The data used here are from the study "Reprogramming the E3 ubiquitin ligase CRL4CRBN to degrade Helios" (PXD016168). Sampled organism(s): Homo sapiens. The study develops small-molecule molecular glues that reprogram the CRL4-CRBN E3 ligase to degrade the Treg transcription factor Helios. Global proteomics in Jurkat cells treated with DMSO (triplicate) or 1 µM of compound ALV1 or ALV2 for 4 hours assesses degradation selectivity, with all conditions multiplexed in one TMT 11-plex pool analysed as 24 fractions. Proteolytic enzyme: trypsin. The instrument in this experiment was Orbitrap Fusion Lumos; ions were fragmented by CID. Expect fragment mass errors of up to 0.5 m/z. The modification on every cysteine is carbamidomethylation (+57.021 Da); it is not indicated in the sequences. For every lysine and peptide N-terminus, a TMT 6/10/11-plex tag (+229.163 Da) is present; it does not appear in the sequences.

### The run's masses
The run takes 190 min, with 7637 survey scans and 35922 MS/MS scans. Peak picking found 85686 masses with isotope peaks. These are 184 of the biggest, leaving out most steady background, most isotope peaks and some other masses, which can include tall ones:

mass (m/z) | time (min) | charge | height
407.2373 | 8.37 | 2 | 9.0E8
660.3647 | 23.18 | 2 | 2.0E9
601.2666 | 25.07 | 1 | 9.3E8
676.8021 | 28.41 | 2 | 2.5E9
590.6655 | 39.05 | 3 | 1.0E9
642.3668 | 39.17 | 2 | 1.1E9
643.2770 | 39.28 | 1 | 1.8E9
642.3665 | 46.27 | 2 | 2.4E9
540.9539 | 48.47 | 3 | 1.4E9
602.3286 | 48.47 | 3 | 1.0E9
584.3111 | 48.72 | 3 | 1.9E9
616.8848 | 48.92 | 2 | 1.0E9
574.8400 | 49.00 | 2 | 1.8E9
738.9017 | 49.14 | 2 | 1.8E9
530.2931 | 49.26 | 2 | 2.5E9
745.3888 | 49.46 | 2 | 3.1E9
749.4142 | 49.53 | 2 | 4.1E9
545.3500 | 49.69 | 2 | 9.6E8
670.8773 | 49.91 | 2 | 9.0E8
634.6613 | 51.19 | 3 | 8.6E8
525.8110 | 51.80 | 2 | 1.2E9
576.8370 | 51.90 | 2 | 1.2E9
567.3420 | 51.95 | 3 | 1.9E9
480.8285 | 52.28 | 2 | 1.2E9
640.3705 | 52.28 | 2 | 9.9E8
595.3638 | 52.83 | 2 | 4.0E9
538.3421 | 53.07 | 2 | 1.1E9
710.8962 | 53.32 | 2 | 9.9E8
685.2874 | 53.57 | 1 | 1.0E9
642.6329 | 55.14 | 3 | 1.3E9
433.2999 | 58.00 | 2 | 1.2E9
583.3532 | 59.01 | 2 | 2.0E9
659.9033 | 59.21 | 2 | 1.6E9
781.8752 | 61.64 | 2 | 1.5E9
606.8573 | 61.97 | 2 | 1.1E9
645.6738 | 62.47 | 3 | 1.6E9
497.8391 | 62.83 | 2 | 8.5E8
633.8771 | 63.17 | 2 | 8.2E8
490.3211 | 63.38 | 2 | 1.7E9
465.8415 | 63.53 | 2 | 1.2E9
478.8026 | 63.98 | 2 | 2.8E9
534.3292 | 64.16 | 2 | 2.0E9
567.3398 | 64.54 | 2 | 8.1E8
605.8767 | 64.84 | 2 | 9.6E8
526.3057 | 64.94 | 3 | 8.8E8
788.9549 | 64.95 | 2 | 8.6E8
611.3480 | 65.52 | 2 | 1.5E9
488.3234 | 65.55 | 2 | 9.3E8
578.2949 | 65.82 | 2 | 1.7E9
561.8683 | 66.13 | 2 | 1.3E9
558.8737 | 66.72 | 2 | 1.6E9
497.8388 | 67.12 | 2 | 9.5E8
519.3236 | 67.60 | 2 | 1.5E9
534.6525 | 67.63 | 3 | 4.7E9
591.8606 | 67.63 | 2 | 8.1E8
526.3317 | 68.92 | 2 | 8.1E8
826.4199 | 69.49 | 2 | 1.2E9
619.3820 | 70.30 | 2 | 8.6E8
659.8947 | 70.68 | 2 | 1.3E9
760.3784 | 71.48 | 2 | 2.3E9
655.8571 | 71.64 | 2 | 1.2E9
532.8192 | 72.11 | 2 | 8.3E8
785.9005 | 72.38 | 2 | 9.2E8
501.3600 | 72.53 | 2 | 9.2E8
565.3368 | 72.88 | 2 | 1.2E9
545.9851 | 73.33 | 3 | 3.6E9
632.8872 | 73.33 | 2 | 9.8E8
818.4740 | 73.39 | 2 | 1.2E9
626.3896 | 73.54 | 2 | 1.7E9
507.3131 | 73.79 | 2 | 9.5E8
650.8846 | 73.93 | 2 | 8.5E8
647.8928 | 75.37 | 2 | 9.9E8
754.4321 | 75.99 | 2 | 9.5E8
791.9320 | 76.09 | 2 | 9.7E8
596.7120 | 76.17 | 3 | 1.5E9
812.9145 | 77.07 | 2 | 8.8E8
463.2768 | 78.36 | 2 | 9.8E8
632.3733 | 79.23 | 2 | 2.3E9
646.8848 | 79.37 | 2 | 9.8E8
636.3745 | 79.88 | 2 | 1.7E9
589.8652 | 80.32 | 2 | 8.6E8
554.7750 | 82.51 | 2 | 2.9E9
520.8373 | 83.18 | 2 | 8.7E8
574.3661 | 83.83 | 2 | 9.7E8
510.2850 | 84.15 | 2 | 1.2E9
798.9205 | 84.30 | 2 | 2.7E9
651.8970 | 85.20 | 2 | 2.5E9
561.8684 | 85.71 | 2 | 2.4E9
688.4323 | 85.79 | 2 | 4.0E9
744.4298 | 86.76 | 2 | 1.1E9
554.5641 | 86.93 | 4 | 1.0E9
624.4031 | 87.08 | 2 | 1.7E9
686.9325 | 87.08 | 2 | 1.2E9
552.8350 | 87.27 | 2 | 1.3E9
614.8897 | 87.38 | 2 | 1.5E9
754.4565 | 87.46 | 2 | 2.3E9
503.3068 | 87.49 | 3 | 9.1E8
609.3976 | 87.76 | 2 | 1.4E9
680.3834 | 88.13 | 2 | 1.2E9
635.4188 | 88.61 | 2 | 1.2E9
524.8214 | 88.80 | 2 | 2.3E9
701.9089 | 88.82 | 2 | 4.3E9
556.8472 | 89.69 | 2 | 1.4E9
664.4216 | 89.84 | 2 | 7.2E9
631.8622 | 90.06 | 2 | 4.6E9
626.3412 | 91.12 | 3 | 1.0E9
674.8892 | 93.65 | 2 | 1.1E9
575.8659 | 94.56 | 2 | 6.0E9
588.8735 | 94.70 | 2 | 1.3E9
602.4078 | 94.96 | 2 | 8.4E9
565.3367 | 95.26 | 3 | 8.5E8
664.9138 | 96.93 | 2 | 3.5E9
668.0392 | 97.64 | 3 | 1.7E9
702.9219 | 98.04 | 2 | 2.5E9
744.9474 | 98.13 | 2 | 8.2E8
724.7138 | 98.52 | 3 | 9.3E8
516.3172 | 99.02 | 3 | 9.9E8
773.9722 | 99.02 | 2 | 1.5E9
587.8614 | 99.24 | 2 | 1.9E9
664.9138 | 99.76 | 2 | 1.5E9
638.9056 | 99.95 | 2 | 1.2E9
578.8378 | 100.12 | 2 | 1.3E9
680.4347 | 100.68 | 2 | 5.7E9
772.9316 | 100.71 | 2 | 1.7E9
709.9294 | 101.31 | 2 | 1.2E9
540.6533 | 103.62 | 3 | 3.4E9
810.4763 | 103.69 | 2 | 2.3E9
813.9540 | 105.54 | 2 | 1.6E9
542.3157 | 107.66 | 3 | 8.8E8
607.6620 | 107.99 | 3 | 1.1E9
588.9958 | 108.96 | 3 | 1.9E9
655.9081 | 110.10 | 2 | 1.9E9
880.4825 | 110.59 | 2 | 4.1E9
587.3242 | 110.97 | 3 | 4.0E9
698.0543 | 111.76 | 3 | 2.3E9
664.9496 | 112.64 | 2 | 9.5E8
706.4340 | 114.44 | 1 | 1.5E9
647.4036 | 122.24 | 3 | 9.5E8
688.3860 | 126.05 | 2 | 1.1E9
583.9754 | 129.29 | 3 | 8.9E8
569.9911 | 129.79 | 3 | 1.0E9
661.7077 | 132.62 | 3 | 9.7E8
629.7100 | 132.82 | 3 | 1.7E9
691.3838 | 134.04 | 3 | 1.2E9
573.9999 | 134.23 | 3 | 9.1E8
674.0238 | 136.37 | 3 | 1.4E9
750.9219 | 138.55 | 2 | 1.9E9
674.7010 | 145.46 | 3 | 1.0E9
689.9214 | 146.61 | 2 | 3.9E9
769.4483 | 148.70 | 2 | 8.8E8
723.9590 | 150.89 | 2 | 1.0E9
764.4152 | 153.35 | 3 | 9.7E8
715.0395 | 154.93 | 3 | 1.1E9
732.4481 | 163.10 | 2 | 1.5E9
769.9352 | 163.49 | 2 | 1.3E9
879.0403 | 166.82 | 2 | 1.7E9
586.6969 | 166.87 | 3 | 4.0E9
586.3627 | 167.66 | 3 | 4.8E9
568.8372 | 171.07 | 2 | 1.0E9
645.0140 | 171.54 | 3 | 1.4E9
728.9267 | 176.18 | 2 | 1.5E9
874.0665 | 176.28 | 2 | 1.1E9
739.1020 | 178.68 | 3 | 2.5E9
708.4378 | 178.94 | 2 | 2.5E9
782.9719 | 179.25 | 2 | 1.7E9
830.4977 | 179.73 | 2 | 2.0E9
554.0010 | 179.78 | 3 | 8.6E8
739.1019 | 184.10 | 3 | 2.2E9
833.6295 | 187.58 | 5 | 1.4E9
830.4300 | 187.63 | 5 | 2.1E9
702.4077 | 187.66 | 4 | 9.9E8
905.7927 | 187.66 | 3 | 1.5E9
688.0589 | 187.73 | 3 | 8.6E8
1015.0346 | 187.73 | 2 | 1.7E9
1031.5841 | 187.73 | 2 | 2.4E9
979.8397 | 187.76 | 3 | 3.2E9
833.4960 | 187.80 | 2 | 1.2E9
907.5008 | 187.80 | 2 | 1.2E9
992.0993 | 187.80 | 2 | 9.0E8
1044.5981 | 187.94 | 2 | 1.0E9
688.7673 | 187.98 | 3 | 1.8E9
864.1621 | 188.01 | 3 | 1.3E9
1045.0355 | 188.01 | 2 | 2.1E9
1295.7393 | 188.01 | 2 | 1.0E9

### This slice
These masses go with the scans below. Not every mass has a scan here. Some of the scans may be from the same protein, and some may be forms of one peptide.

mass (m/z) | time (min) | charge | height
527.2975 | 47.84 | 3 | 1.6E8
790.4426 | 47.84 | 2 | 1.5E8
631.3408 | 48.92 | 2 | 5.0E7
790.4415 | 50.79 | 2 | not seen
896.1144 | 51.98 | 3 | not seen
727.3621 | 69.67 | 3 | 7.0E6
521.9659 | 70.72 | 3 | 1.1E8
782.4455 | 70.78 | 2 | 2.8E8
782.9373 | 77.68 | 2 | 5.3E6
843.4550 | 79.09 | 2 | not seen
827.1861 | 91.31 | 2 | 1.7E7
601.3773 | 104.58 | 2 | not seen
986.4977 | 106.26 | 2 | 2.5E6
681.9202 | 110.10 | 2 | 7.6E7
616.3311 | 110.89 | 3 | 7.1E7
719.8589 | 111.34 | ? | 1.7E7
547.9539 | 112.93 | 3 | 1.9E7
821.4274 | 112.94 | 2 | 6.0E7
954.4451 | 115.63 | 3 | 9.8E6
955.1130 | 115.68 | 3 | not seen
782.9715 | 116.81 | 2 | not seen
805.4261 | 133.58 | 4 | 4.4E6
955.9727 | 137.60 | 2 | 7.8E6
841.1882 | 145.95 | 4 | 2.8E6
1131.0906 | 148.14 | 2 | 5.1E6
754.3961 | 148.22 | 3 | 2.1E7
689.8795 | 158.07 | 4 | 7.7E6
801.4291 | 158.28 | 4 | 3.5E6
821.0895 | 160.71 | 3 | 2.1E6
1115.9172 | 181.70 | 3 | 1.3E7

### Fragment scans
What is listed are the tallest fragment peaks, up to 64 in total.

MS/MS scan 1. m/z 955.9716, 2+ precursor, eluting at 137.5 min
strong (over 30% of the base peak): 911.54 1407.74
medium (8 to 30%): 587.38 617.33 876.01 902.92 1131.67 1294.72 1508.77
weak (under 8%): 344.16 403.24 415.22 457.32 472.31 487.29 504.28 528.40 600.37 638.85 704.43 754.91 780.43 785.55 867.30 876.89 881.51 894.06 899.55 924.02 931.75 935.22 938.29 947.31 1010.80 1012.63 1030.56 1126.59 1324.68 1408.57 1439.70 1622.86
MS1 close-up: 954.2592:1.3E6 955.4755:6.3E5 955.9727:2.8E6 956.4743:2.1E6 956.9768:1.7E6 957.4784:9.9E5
What it could be:
1) ELDPTNMTYITNQAA (99%)
Source protein: Stress-induced-phosphoprotein 1 (STIP1, P31948)
Fragment ions:
* 1407.74 = b10
* 1294.72 = b9
* 1131.67 = b8
* 587.38 = b3
* 617.33 = y6
* 1508.77 = b11
* 1030.56 = b7
* 1324.68 = y12
* 504.28 = y5
* 780.43 = y7
* 1622.86 = b12
* 899.55 = b6
* 785.55 = b5
* 1408.57 = b10+i
* 472.31 = b2
* 1439.70 = y13
* 403.24 = y4
* 1126.59 = y10
* 600.37 = y6-17
* 487.29 = y5-17

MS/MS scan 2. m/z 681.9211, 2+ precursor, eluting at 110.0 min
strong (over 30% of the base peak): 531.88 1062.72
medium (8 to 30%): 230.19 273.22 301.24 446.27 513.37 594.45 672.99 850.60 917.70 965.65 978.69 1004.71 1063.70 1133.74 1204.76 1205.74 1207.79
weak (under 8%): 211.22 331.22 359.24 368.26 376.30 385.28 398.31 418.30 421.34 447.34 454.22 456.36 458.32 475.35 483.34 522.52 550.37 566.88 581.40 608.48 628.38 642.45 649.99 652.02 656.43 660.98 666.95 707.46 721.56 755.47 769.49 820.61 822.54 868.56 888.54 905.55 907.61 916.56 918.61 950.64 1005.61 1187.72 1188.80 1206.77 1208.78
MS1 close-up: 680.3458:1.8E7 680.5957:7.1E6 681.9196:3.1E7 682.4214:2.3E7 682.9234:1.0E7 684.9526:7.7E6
What it could be:
1) APPLLEGAPLR (99%)
Source protein: Transcription initiation factor TFIID subunit 6 (TAF6, P49848)
Fragment ions:
* 1062.72 = y10
* 531.88 = y10(2+)
* 513.37 = y5
* 301.24 = b1
* 850.60 = b6
* 978.69 = b8
* 672.99 = parent-18(2+)
* 273.22 = a1
* 965.65 = y9
* 1063.70 = y10+i
* 368.26 = y3-17
* 755.47 = y7
* 642.45 = y6
* 1188.80 = b10
* 721.56 = b5
* 483.34 = y9(2+)
* 608.48 = b4
* 868.56 = y8
* 907.61 = b7
* 385.28 = y3
* 398.31 = b2
* 456.36 = y4

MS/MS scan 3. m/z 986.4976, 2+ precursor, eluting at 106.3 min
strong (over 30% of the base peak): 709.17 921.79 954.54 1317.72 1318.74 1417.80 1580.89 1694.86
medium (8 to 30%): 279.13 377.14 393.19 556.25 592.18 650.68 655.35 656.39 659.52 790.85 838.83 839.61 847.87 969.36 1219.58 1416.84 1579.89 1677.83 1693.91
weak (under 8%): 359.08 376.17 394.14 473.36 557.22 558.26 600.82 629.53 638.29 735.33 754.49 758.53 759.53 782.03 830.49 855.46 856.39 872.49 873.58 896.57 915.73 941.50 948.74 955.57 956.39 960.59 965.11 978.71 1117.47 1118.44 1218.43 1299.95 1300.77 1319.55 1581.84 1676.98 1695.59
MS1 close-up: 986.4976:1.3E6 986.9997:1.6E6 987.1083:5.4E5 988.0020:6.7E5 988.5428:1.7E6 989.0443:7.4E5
What it could be:
1) QSLAENSGTTVVYNPY (99%)
Source protein: Probable ATP-dependent RNA helicase DHX35 (DHX35, Q9H5Z1)
Fragment ions:
* 1317.72 = b11
* 655.35 = y5
* 1693.91 = b14
* 1579.89 = b13
* 1416.84 = b12
* 393.19 = y3
* 279.13 = y2
* 556.25 = y4
* 629.53 = b4
* 1117.47 = b9
* 758.53 = b5
* 376.17 = y3-17
* 941.50 = b7-18
* 872.49 = b6
* 754.49 = y6
* 1300.77 = b11-17
* 1676.98 = b14-17
* 557.22 = y4+i
* 394.14 = y3+i
* 638.29 = y5-17

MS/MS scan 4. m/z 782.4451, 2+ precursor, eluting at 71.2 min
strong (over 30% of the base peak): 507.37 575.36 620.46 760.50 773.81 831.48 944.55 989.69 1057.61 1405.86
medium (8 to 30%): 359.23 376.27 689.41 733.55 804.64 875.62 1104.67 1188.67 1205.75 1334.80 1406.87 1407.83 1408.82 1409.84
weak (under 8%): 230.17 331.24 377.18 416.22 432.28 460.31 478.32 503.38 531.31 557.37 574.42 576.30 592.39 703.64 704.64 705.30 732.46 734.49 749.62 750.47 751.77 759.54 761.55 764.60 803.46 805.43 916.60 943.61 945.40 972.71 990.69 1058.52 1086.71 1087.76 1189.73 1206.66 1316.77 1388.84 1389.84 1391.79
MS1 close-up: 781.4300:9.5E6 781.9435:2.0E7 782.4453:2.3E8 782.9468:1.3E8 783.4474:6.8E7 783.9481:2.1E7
What it could be:
1) ETDNAAIIMK (99%)
Source protein: Glia maturation factor gamma (GMFG, O60234)
Fragment ions:
* 575.36 = b3
* 989.69 = y7
* 620.46 = y3
* 944.55 = b7
* 507.37 = y2
* 1057.61 = b8
* 831.48 = b6
* 773.81 = parent-18(2+)
* 760.50 = b5
* 376.27 = y1
* 733.55 = y4
* 1188.67 = b9
* 804.64 = y5
* 1205.75 = y9
* 689.41 = b4
* 359.23 = b1
* 875.62 = y6
* 1104.67 = y8
* 732.46 = a5
* 1206.66 = y9+i
* 331.24 = a1
* 460.31 = b2
* 916.60 = a7
* 972.71 = y7-17
* 803.46 = a6
* 990.69 = y7+i
* 945.40 = b7+i
* 1086.71 = y8-18
* 576.30 = b3+i
* 1189.73 = b9+i
* 1058.52 = b8+i
* 557.37 = b3-18
* 761.55 = b5+i
* 432.28 = a2
* 377.18 = y1+i
* 734.49 = y4+i

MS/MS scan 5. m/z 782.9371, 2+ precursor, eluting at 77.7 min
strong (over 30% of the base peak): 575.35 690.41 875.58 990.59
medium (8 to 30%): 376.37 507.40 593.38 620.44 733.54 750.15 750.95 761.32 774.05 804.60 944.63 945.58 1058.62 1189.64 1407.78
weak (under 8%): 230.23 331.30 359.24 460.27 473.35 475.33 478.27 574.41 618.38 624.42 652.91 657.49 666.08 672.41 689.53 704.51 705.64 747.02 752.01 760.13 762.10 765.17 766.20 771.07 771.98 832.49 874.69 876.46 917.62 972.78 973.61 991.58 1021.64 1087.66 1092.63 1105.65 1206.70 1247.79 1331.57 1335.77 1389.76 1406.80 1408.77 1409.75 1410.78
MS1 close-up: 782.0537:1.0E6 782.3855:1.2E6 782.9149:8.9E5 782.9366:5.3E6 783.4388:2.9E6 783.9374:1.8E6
Compared with scan 4, the neutral mass is about 0.98 Da heavier. The peaks in common include scan 4's b2, b3, y1, y2, y3, y4, y5 and y6.
What it could be:
1) ETDN[+0.9840]AAIIMK (99%)
Source protein: Glia maturation factor gamma (GMFG, O60234)
Fragment ions:
* 690.41 = b4
* 875.58 = y6
* 575.35 = b3
* 990.59 = y7
* 774.05 = parent-18(2+)
* 761.32 = b5
* 620.44 = y3
* 507.40 = y2
* 376.37 = y1
* 945.58 = b7
* 1189.64 = b9
* 804.60 = y5
* 1058.62 = b8
* 733.54 = y4
* 1206.70 = y9
* 876.46 = y6+i
* 832.49 = b6
* 359.24 = b1
* 1105.65 = y8
* 460.27 = b2
* 331.30 = a1
* 991.58 = y7+i
* 672.41 = b4-18
* 1087.66 = y8-18

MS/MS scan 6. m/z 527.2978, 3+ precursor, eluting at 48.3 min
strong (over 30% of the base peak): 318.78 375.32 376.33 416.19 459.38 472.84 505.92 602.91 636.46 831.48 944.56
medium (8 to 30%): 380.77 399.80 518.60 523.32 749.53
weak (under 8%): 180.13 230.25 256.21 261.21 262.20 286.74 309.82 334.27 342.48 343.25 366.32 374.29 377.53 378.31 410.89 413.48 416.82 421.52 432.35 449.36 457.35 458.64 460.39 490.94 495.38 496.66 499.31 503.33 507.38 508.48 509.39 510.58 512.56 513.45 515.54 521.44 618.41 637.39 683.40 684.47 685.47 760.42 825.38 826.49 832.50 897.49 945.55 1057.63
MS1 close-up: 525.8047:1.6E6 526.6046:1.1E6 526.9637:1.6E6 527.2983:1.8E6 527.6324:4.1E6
Compared with scan 4, the neutral mass is about 16.00 Da heavier. Shared peaks include scan 4's b5, b6, b7, b8 and y1. Moved by the same mass: scan 4's y2 to 523.32, y3 to 636.46, y4 to 749.53.
What it could be:
1) ETDNAAIIM[+15.9949]K (99%)
Source protein: Glia maturation factor gamma (GMFG, O60234)
Fragment ions:
* 472.84 = b7(2+)
* 831.48 = b6
* 636.46 = y3
* 318.78 = y3(2+)
* 944.56 = b7
* 376.33 = y1
* 416.19 = b6(2+)
* 602.91 = b9(2+)
* 375.32 = y4(2+)
* 380.77 = b5(2+)
* 523.32 = y2
* 749.53 = y4
* 760.42 = b5
* 377.53 = y1+i
* 410.89 = y5(2+)
* 945.55 = b7+i
* 832.50 = b6+i
* 637.39 = y3+i
* 618.41 = y3-18
* 1057.63 = b8
* 503.33 = y7(2+)
* 432.35 = a2

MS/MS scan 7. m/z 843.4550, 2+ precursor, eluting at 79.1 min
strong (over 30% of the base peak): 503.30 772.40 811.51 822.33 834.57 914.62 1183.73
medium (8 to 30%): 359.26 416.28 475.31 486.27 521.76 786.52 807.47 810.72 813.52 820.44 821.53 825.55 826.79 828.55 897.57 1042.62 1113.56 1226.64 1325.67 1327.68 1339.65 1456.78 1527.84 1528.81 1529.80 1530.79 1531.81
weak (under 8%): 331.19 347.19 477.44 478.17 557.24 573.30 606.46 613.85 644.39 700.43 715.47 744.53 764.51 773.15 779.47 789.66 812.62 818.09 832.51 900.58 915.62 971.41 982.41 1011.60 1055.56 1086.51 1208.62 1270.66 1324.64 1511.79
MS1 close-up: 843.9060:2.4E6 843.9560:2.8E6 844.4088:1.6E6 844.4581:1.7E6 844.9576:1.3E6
What it could be:
1) EGSPGDQAAALLTAR (99%)
Source protein: Isoform 2 of Zinc finger protein 655 (ZNF655, Q8N720-2)
Fragment ions:
* 914.62 = y9
* 1183.73 = y12
* 772.40 = b6
* 834.57 = parent-18(2+)
* 503.30 = b3
* 1327.68 = y14
* 786.52 = y8
* 475.31 = a3
* 1113.56 = b10
* 486.27 = b3-17
* 1226.64 = b11
* 1042.62 = b9
* 359.26 = b1
* 897.57 = y9-17
* 1339.65 = b12
* 416.28 = b2
* 1208.62 = b11-18
* 900.58 = b7
* 331.19 = a1
* 1511.79 = b14
* 1270.66 = y13
* 971.41 = b8
* 573.30 = y5
* 715.47 = y7
* 1086.51 = y11
* 347.19 = y3
* 915.62 = y9+i
* 644.39 = y6
* 1011.60 = y10-18
* 744.53 = a6

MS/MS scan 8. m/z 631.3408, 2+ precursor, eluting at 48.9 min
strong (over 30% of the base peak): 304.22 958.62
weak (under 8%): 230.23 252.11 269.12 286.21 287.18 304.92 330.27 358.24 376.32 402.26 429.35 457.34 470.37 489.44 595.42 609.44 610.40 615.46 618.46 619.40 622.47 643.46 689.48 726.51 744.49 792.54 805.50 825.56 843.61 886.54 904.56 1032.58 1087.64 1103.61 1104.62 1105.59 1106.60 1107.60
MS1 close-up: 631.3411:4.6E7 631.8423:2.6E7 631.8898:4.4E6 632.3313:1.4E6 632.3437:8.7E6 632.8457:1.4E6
What it could be:
1) GAVWTVDER (99%)
Source protein: Forkhead box protein P4 (FOXP4, Q8IVH2)
Fragment ions:
* 958.62 = b7
* 304.22 = y2
* 1087.64 = b8
* 457.34 = b3
* 843.61 = b6
* 744.49 = b5
* 622.47 = parent-18(2+)
* 643.46 = b4
* 805.50 = y6
* 358.24 = b2
* 286.21 = y2-18
* 886.54 = y7-18
* 904.56 = y7
* 825.56 = b6-18
* 726.51 = b5-18

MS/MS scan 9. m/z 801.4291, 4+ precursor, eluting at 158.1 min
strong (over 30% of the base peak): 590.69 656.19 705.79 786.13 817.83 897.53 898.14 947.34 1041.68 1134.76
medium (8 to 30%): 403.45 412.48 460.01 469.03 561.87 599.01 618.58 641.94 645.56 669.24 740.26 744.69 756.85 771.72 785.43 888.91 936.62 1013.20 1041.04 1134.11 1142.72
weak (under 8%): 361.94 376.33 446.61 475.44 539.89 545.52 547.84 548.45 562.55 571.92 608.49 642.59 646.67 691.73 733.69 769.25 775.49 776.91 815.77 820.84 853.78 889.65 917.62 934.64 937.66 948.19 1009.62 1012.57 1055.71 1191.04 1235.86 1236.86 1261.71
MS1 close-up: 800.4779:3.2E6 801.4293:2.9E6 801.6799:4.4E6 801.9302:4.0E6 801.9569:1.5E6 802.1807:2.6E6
What it could be:
1) QLHNTLWGMVCPAETPEGHAVGLVK (99%)
Source protein: DNA-directed RNA polymerase II subunit RPB2 (POLR2B, P30876)
Fragment ions:
* 817.83 = y14(2+)
* 705.79 = b10(2+)
* 590.69 = b8(2+)
* 656.19 = b9(2+)
* 897.53 = y15(2+)
* 947.34 = y16(2+)
* 1041.04 = y18(2+)
* 785.43 = b11(2+)
* 469.03 = b6(2+)
* 412.48 = b5(2+)
* 645.56 = y4
* 561.87 = b7(2+)
* 618.58 = y10(2+)
* 1134.11 = y19(2+)
* 599.01 = y15(3+)
* 669.24 = y11(2+)
* 936.62 = b6
* 744.69 = y5
* 1012.57 = y17(2+)
* 376.33 = y1
* 1235.86 = y10
* 646.67 = y4+i
* 1009.62 = y8
* 361.94 = b4(2+)
* 475.44 = y2
* 733.69 = y12(2+)
* 937.66 = b6+i
* 608.49 = b3
* 1236.86 = y10+i

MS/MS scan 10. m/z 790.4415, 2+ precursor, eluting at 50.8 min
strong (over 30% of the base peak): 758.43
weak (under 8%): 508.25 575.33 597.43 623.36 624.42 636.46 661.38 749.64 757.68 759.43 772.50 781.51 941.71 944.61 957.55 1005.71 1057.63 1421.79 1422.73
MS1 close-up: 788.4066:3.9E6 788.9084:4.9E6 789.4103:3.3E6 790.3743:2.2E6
The same neutral mass as scan 6, in a different charge state, but 2 min later. The peaks in common include that scan's b7, b8, y3 and y4.
What it could be:
1) ETDNAAIIM[+15.9949]K (90%)
Source protein: Glia maturation factor gamma (GMFG, O60234)
Fragment ions:
* 781.51 = parent-18(2+)
* 575.33 = b3
* 661.38 = a4
* 749.64 = y4
* 1005.71 = y7
* 944.61 = b7
* 1057.63 = b8
* 636.46 = y3

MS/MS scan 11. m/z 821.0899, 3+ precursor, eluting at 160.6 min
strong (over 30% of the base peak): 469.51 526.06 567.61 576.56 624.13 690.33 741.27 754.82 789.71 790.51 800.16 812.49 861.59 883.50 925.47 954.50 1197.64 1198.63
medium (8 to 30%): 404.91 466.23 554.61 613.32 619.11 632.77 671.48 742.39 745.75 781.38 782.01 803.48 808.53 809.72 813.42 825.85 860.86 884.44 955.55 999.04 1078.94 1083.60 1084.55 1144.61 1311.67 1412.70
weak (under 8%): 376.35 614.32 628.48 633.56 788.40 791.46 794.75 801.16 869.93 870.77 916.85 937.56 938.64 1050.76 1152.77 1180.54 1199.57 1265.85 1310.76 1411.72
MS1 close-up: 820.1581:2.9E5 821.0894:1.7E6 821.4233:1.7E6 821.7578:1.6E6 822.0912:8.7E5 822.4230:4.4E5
What it could be:
1) QLSLHELTINEAAAQFCMR (99%)
Source protein: NGFI-A-binding protein 2 (NAB2, Q15742)
Fragment ions:
* 754.82 = b11(2+)
* 624.13 = b9-18(2+)
* 690.33 = b10(2+)
* 925.47 = b15(2+)
* 469.51 = b6(2+)
* 526.06 = b7(2+)
* 741.27 = y5
* 576.56 = b8(2+)
* 812.49 = y6
* 883.50 = y7
* 954.50 = y8
* 1197.64 = y10
* 613.32 = y4
* 884.44 = y7+i
* 955.55 = y8+i
* 671.48 = b4
* 813.42 = y6+i
* 742.39 = y5+i
* 1083.60 = y9
* 466.23 = y3
* 1078.94 = b17(2+)
* 745.75 = b11-18(2+)
* 808.53 = b5
* 860.86 = b14(2+)
* 404.91 = b5(2+)
* 632.77 = b9(2+)
* 825.85 = b13(2+)
* 614.32 = y4+i
* 1411.72 = y12
* 1180.54 = y10-17
* 937.56 = b6
* 1050.76 = b7
* 1310.76 = y11

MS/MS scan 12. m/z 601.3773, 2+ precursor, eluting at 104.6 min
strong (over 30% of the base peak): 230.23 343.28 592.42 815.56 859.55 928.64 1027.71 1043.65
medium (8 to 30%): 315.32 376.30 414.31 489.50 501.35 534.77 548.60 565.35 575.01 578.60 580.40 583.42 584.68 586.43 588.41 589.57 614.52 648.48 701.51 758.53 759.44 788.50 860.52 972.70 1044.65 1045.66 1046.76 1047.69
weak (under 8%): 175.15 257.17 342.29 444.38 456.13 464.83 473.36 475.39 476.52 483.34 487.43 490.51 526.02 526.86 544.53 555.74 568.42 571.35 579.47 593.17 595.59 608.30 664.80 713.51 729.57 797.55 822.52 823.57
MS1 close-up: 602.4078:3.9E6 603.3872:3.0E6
What it could be:
1) IASLSNIVR (99%)
Source protein: Isoform 3 of Ninein (NIN, Q8N4C6-10)
Fragment ions:
* 859.55 = y8
* 592.42 = parent-18(2+)
* 1027.71 = b8
* 815.56 = b6
* 928.64 = b7
* 343.28 = b1
* 788.50 = y7
* 414.31 = b2
* 315.32 = a1
* 586.43 = a4
* 701.51 = y6 or b5
* 588.41 = y5
* 614.52 = b4
* 501.35 = b3 or y4
* 860.52 = y8+i
* 175.15 = y1
* 571.35 = y5-17
* 473.36 = a3
* 797.55 = b6-18
* 257.17 = y2-17

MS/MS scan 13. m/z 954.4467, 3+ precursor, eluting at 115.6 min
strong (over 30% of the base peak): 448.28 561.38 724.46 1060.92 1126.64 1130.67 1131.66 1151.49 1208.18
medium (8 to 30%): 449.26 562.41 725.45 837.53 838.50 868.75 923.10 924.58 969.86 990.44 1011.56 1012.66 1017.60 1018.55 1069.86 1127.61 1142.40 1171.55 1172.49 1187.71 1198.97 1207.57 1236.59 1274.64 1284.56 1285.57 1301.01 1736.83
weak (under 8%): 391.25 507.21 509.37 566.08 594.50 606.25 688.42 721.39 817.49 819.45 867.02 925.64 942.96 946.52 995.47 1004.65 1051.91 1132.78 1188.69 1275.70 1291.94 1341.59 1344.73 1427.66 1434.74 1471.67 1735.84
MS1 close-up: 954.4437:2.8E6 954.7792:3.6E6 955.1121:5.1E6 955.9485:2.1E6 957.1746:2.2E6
What it could be:
1) TVEEEEAIGSCSDVDSSLYLGESR (99%)
Source protein: DnaJ homolog subfamily C member 16 (DNAJC16, Q9Y2G8)
Fragment ions:
* 1130.67 = b8
* 1151.49 = b19(2+)
* 1131.66 = b8+i
* 1060.92 = b18-18(2+)
* 724.46 = y6
* 448.28 = y4
* 561.38 = y5
* 1126.64 = y10
* 1017.60 = b7
* 725.45 = y6+i
* 1301.01 = b22(2+)
* 1127.61 = y10+i
* 868.75 = b14(2+)
* 1018.55 = b7+i
* 924.58 = y8
* 1069.86 = b18(2+)
* 923.10 = y17(2+)
* 837.53 = y7
* 1207.57 = b20(2+) or y22-18(2+)
* 1274.64 = b10
* 1187.71 = b9
* 969.86 = b16(2+)
* 1011.56 = y9
* 562.41 = y5+i
* 1736.83 = b14+i
* 449.26 = y4+i
* 1012.66 = y9+i
* 1735.84 = b14
* 391.25 = y3
* 1275.70 = b10+i
* 594.50 = b9(2+)
* 817.49 = b5
* 1188.69 = b9+i
* 946.52 = b6
* 925.64 = y8+i
* 509.37 = b7(2+)
* 1434.74 = b11
* 688.42 = b4
* 1427.66 = y13

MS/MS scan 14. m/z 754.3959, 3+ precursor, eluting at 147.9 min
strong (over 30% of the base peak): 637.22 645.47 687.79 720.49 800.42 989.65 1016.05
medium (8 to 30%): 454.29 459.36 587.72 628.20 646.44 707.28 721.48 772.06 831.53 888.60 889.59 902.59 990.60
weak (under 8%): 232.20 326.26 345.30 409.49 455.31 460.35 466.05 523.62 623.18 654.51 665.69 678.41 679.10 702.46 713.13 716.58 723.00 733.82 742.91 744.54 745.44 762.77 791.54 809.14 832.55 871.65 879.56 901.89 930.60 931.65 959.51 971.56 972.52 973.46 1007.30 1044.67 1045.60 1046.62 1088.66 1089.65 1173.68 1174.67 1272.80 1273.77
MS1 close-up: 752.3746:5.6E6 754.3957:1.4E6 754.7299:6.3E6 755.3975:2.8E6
What it could be:
1) SSTSQPLDQVTGSVWNLGR (99%)
Source protein: Methylmalonyl-CoA epimerase, mitochondrial (MCEE, Q96PE7)
Fragment ions:
* 637.22 = b10(2+)
* 645.47 = y5
* 720.49 = b5
* 687.79 = b11(2+)
* 989.65 = y9
* 707.28 = b12-18(2+)
* 646.44 = y5+i
* 888.60 = y8
* 587.72 = b9(2+)
* 721.48 = b5+i
* 459.36 = y4
* 889.59 = y8+i
* 628.20 = b10-18(2+)
* 831.53 = y7
* 930.60 = b7
* 744.54 = y6
* 723.00 = y13(2+)
* 971.56 = y9-18
* 345.30 = y3
* 1088.66 = y10
* 460.35 = y4+i
* 931.65 = b7+i
* 232.20 = y2
* 1272.80 = b10
* 1173.68 = b9
* 809.14 = b14(2+)
* 678.41 = b11-18(2+)
* 702.46 = b5-18

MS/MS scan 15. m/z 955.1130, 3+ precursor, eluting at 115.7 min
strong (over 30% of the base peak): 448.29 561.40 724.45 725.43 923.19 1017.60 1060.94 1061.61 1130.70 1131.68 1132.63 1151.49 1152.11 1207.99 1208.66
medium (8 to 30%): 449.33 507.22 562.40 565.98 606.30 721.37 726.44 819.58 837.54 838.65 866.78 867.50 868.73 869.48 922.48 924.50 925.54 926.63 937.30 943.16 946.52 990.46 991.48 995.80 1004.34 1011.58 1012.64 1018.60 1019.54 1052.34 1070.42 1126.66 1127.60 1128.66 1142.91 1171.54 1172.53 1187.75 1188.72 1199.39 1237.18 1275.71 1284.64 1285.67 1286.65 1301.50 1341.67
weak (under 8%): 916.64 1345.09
What it could be:
1) TVEEEEAIGSCSDVDSSLYLGESR with an M+2 precursor (99%)
Source protein: DnaJ homolog subfamily C member 16 (DNAJC16, Q9Y2G8)
Fragment ions:
* 1130.70 = b8
* 1152.11 = y21(2+)
* 1208.66 = y11-17
* 724.45 = y6
* 448.29 = y4
* 561.40 = y5
* 923.19 = y17(2+)
* 1207.99 = b20(2+)
* 1151.49 = b19(2+)
* 1017.60 = b7
* 1126.66 = y10
* 1018.60 = b7+i
* 562.40 = y5+i
* 924.50 = y8
* 449.33 = y4+i
* 868.73 = b14(2+)
* 837.54 = y7
* 1011.58 = y9
* 1187.75 = b9
* 866.78 = y16(2+)
* 946.52 = b6

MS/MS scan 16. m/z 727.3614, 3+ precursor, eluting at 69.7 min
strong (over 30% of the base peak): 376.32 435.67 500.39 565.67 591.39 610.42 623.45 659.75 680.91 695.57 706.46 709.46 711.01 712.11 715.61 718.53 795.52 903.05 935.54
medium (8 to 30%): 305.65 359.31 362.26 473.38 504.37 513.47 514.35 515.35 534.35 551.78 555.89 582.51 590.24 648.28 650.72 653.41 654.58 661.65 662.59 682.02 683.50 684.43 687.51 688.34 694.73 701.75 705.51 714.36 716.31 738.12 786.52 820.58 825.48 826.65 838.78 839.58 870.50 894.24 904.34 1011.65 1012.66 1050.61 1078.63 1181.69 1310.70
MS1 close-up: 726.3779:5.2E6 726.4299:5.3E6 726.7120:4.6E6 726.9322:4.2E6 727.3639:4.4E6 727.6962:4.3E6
What it could be:
1) SVGHIFEMDDNDSQK (99%)
Source protein: NGFI-A-binding protein 2 (NAB2, Q15742)
Fragment ions:
* 500.39 = b7(2+)
* 795.52 = b12(2+)
* 623.45 = b9(2+)
* 591.39 = y3
* 610.42 = b4
* 376.32 = y1
* 680.91 = b10(2+)
* 706.46 = y4
* 565.67 = b8(2+)
* 903.05 = b14(2+)
* 435.67 = b6(2+)
* 935.54 = y6
* 1050.61 = y7
* 473.38 = b3
* 820.58 = y5
* 504.37 = y2
* 362.26 = b5(2+)
* 305.65 = b4(2+)
* 870.50 = b6
* 738.12 = b11(2+)
* 705.51 = b5-18
* 1181.69 = y8
* 359.31 = y1-17
* 1310.70 = y9
* 582.51 = y8-18(2+) or a4

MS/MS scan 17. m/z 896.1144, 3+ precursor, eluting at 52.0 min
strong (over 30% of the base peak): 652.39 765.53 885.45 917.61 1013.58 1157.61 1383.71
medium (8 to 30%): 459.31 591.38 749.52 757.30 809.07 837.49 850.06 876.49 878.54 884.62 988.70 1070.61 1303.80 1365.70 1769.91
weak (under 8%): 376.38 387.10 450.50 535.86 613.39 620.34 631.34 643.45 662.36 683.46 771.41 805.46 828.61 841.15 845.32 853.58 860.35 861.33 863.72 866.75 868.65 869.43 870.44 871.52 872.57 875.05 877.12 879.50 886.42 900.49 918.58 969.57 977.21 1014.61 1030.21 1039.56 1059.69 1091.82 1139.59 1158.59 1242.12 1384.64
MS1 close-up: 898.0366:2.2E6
What it could be:
1) GPEEEEIGSPEPM[+15.9949]AAPASASQK (99%)
Source protein: Kinesin-like protein KIF22 (KIF22, Q14807)
Fragment ions:
* 917.61 = y7
* 652.39 = y11(2+)
* 765.53 = y13(2+)
* 1157.61 = b9
* 1383.71 = b11
* 885.45 = b15(2+)
* 1013.58 = b7
* 1769.91 = b15
* 876.49 = b15-18(2+)
* 459.31 = y7(2+)
* 837.49 = y15(2+)
* 850.06 = b14(2+)
* 591.38 = y3
* 988.70 = y8
* 1303.80 = y11
* 749.52 = y5
* 1070.61 = b8
* 1365.70 = b11-18
* 809.07 = y14(2+)
* 1139.59 = b9-18
* 841.15 = b14-18(2+)
* 1384.64 = b11+i
* 805.46 = b13-18(2+)
* 969.57 = b17(2+)
* 828.61 = y15-18(2+)
* 918.58 = y7+i
* 1039.56 = b19-18(2+)
* 662.36 = y4
* 683.46 = b11-18(2+)
* 771.41 = b5
* 1014.61 = b7+i
* 900.49 = b6
* 643.45 = y11-18(2+)
* 376.38 = y1
* 1059.69 = y9
* 1158.59 = b9+i

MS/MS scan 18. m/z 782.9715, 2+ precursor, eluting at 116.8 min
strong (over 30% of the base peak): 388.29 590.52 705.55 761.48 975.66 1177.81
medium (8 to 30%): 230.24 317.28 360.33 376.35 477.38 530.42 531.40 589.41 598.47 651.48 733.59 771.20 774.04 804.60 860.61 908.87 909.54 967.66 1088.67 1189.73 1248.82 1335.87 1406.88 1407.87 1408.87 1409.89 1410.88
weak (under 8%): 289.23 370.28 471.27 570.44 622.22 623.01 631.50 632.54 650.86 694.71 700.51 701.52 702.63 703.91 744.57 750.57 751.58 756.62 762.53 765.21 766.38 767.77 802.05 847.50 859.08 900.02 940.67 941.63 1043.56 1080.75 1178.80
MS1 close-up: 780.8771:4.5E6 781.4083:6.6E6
What it could be:
1) SAPLYVDITK (99%)
Source protein: DNA-directed RNA polymerase II subunit RPB2 (POLR2B, P30876)
Fragment ions:
* 1177.81 = y8
* 590.52 = y3
* 975.66 = b7
* 761.48 = b5
* 705.55 = y4
* 388.29 = b2
* 804.60 = y5
* 477.38 = y2
* 967.66 = y6
* 376.35 = y1
* 860.61 = b6
* 774.04 = parent-18(2+)
* 317.28 = b1
* 598.47 = b4
* 1248.82 = y9
* 1088.67 = b8
* 360.33 = a2
* 1189.73 = b9
* 589.41 = y8(2+)
* 570.44 = a4
* 1080.75 = y7
* 1178.80 = y8+i
* 289.23 = a1
* 762.53 = b5+i
* 370.28 = b2-18

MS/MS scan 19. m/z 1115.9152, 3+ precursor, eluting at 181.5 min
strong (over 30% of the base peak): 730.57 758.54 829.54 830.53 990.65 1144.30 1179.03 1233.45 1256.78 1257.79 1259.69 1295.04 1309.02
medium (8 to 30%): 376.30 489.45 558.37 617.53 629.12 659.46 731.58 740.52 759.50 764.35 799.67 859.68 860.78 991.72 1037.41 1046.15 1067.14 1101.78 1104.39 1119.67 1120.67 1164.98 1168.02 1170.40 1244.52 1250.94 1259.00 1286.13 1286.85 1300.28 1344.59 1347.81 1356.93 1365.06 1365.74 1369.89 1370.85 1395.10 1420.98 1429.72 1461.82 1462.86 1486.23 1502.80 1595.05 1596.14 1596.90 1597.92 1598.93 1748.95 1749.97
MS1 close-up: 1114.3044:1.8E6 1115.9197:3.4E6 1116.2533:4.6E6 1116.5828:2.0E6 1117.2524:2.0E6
What it could be:
1) LSQTVAPNCFNSSINNIHEMEIQLK (99%)
Source protein: Centrosomal protein of 55 kDa (CEP55, Q53EZ4)
Fragment ions:
* 829.54 = b6
* 1256.78 = y8
* 758.54 = b5
* 990.65 = y6
* 1257.79 = y8+i
* 1179.03 = b19(2+)
* 1295.04 = y20(2+)
* 1309.02 = b21(2+)
* 830.53 = b6+i
* 730.57 = y4
* 1486.23 = b24(2+)
* 1244.52 = b20(2+)
* 991.72 = y6+i
* 617.53 = y3
* 659.46 = b4
* 629.12 = y8(2+) or y14(3+)
* 1597.92 = y11
* 859.68 = y5
* 1598.93 = y11+i
* 759.50 = b5+i
* 489.45 = y2
* 376.30 = y1
* 1461.82 = b11
* 1395.10 = y22(2+)
* 1748.95 = b14
* 1369.89 = y9
* 1119.67 = y7
* 740.52 = b5-18
* 1462.86 = b11+i
* 1344.59 = y21(2+)
* 558.37 = b3
* 731.58 = y4+i
* 1347.81 = b10
* 860.78 = y5+i
* 1749.97 = b14+i
* 799.67 = y11(2+)
* 1120.67 = y7+i
* 1370.85 = y9+i

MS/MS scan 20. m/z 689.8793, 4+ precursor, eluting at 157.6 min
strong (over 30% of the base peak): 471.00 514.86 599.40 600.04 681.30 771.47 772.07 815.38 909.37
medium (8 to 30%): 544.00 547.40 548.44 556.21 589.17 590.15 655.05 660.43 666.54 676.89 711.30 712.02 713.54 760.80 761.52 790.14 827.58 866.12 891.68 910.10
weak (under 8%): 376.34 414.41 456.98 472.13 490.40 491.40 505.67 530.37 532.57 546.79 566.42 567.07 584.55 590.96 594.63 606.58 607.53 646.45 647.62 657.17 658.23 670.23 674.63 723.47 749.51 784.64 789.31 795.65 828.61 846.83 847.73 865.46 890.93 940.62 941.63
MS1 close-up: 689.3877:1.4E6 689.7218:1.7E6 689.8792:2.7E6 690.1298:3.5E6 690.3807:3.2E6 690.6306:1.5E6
What it could be:
1) QILENLSTSPLAEPPHFVEHIR (90%)
Source protein: Protein N-terminal asparagine amidohydrolase (NTAN1, Q96AB6)
Fragment ions:
* 771.47 = y13(2+)
* 514.86 = y13(3+)
* 909.37 = y16(2+)
* 815.38 = y14(2+)
* 827.58 = b5
* 544.00 = y14(3+)
* 713.54 = b4 or b11(2+)
* 666.54 = y11(2+)
* 584.55 = b3
* 828.61 = b5+i
* 940.62 = b6
* 941.63 = b6+i

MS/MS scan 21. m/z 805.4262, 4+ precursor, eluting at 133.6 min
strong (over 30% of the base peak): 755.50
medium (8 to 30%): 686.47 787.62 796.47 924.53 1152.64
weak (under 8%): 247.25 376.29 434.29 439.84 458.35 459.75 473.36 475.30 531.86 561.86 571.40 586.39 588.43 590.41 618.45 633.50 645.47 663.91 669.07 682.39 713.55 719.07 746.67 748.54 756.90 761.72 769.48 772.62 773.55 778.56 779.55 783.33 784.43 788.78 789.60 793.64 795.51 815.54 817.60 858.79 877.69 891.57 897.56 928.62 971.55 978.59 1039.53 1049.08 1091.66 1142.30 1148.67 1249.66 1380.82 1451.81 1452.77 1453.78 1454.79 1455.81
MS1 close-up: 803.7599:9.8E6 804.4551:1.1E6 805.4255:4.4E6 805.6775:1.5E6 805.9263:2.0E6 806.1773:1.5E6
Relative to scan 9, this peptide measures about 15.99 Da heavier. Recurring here: scan 9's y1, y2, y4, y14(2+) and y15(2+). Moved by the same mass, divided by the ion's charge: scan 9's b9(2+) to 663.91, b10(2+) to 713.55, y18(2+) to 1049.08, y19(2+) to 1142.30.
What it could be:
1) QLHNTLWGM[+15.9949]VCPAETPEGHAVGLVK (99%)
Source protein: DNA-directed RNA polymerase II subunit RPB2 (POLR2B, P30876)
Fragment ions:
* 796.47 = b19-18(3+) or b19-17(3+)
* 897.56 = y15(2+)
* 458.35 = y2-17
* 815.54 = y6
* 1049.08 = y18(2+)
* 817.60 = y14(2+)
* 645.47 = y4
* 713.55 = b10(2+)
* 1142.30 = y19(2+)
* 663.91 = b9(2+)
* 475.30 = y2
* 588.43 = y3
* 571.40 = y3-17
* 376.29 = y1

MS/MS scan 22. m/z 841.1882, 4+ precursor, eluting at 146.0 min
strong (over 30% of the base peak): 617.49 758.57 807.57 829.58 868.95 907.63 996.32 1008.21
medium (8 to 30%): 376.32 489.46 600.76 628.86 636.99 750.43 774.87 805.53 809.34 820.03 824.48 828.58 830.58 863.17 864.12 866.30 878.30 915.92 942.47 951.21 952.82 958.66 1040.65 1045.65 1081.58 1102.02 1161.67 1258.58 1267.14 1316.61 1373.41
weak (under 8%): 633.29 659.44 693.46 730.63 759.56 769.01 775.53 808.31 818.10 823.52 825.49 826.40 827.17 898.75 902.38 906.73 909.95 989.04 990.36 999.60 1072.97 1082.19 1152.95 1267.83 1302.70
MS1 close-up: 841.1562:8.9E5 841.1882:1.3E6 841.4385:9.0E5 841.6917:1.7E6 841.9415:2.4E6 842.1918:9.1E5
Relative to scan 19, this peptide measures about 16.00 Da heavier. Recurring here: scan 19's b4, b5, b6, y1, y2, y3 and y4. Moved by the same mass, divided by the ion's charge: scan 19's b21(2+) to 1316.61, y11(2+) to 807.57, y20(2+) to 1302.70.
What it could be:
1) LSQTVAPNCFNSSINNIHEM[+15.9949]EIQLK (99%)
Source protein: Centrosomal protein of 55 kDa (CEP55, Q53EZ4)
Fragment ions:
* 829.58 = b6
* 758.57 = b5
* 868.95 = y20(3+)
* 617.49 = y3
* 807.57 = y11(2+)
* 1008.21 = y15(2+)
* 907.63 = y13(2+)
* 1267.14 = y19(2+)
* 951.21 = y14(2+)
* 774.87 = b12(2+) or y17(3+)
* 376.32 = y1
* 864.12 = y12(2+)
* 489.46 = y2
* 636.99 = y8(2+)
* 1081.58 = y16(2+)
* 1045.65 = b17(2+)
* 830.58 = b6+i
* 866.30 = b14-18(2+)
* 1316.61 = b21(2+)
* 1161.67 = y17(2+)
* 1040.65 = b8
* 1373.41 = b22(2+)
* 750.43 = y10(2+)
* 659.44 = b4
* 693.46 = y9(2+)
* 730.63 = y4
* 1302.70 = y20(2+)
* 989.04 = b16(2+)
* 759.56 = b5+i

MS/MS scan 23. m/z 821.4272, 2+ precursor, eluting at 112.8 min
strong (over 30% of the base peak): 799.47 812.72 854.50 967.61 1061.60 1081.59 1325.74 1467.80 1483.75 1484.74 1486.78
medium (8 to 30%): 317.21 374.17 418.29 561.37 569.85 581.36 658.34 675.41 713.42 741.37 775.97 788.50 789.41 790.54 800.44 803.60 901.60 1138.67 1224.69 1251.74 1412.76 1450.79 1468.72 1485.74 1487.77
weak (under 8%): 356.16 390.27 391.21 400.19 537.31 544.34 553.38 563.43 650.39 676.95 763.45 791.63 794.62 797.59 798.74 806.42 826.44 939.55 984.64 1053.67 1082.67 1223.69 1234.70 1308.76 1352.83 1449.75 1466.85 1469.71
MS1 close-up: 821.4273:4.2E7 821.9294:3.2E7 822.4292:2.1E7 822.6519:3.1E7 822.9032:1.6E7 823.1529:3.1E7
What it could be:
1) STYCLLNGLTDR (99%)
Source protein: DNA-directed RNA polymerase II subunit RPB2 (POLR2B, P30876)
Fragment ions:
* 1467.80 = b11
* 812.72 = parent-18(2+)
* 967.61 = b6
* 854.50 = b5
* 1325.74 = y11
* 1081.59 = b7
* 1061.60 = y9
* 741.37 = b4
* 1251.74 = b9
* 1224.69 = y10
* 675.41 = y6
* 788.50 = y7
* 1138.67 = b8
* 561.37 = y5
* 581.36 = b3
* 901.60 = y8
* 418.29 = b2
* 1468.72 = b11+i
* 658.34 = y6-17
* 374.17 = y3-17
* 713.42 = a4
* 317.21 = b1
* 1450.79 = b11-17
* 553.38 = a3
* 1449.75 = b11-18
* 1352.83 = b10
* 826.44 = a5
* 390.27 = a2
* 939.55 = a6
* 563.43 = b3-18
* 400.19 = b2-18
* 1308.76 = y11-17
* 1234.70 = b9-17
* 1223.69 = a9
* 1082.67 = b7+i
* 1053.67 = a7
* 544.34 = y5-17

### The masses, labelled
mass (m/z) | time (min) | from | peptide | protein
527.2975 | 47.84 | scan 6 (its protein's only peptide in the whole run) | ETDNAAIIM[+15.9949]K | GMFG (rests on one peptide)
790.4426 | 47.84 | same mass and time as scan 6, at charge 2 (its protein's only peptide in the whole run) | ETDNAAIIM[+15.9949]K | GMFG (rests on one peptide)
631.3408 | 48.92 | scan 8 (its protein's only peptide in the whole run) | GAVWTVDER | FOXP4 (rests on one peptide)
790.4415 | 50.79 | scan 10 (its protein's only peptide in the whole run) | ETDNAAIIM[+15.9949]K | GMFG (rests on one peptide)
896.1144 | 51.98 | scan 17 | GPEEEEIGSPEPM[+15.9949]AAPASASQK | KIF22
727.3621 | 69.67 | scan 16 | SVGHIFEMDDNDSQK | NAB2
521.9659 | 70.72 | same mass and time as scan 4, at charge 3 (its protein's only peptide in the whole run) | ETDNAAIIMK | GMFG (rests on one peptide)
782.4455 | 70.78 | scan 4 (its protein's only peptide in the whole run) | ETDNAAIIMK | GMFG (rests on one peptide)
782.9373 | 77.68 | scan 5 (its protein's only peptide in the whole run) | ETDN[+0.9840]AAIIMK | GMFG (rests on one peptide)
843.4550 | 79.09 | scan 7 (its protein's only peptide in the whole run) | EGSPGDQAAALLTAR | ZNF655 (rests on one peptide)
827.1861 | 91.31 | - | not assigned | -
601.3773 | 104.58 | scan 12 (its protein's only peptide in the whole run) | IASLSNIVR | NIN (rests on one peptide)
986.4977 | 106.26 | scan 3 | QSLAENSGTTVVYNPY | DHX35
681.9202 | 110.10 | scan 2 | APPLLEGAPLR | TAF6
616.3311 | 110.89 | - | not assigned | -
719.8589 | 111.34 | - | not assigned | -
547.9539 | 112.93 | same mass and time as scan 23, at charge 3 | STYCLLNGLTDR | POLR2B
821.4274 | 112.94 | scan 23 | STYCLLNGLTDR | POLR2B
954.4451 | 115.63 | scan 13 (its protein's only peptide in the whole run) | TVEEEEAIGSCSDVDSSLYLGESR | DNAJC16 (rests on one peptide)
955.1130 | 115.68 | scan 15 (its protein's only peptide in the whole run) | TVEEEEAIGSCSDVDSSLYLGESR with an M+2 precursor | DNAJC16 (rests on one peptide)
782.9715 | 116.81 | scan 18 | SAPLYVDITK | POLR2B
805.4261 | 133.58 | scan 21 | QLHNTLWGM[+15.9949]VCPAETPEGHAVGLVK | POLR2B
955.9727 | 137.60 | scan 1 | ELDPTNMTYITNQAA | STIP1
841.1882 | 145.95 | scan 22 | LSQTVAPNCFNSSINNIHEM[+15.9949]EIQLK | CEP55
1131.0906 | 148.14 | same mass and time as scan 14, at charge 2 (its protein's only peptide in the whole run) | SSTSQPLDQVTGSVWNLGR | MCEE (rests on one peptide)
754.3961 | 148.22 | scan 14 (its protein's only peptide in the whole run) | SSTSQPLDQVTGSVWNLGR | MCEE (rests on one peptide)
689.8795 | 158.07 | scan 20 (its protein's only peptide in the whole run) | QILENLSTSPLAEPPHFVEHIR | NTAN1 (rests on one peptide)
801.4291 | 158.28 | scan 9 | QLHNTLWGMVCPAETPEGHAVGLVK | POLR2B
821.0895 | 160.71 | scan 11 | QLSLHELTINEAAAQFCMR | NAB2
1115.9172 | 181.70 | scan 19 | LSQTVAPNCFNSSINNIHEMEIQLK | CEP55

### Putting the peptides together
- Scans 9, 18, 21 and 23: 3 peptides of DNA-directed RNA polymerase II subunit RPB2 (POLR2B, P30876). These scans cover residues 121-130, 158-169 and 500-524 of its 1174 residues.
- Scans 11 and 16: 2 peptides of NGFI-A-binding protein 2 (NAB2, Q15742). These scans cover residues 277-291 and 314-332 of its 525 residues.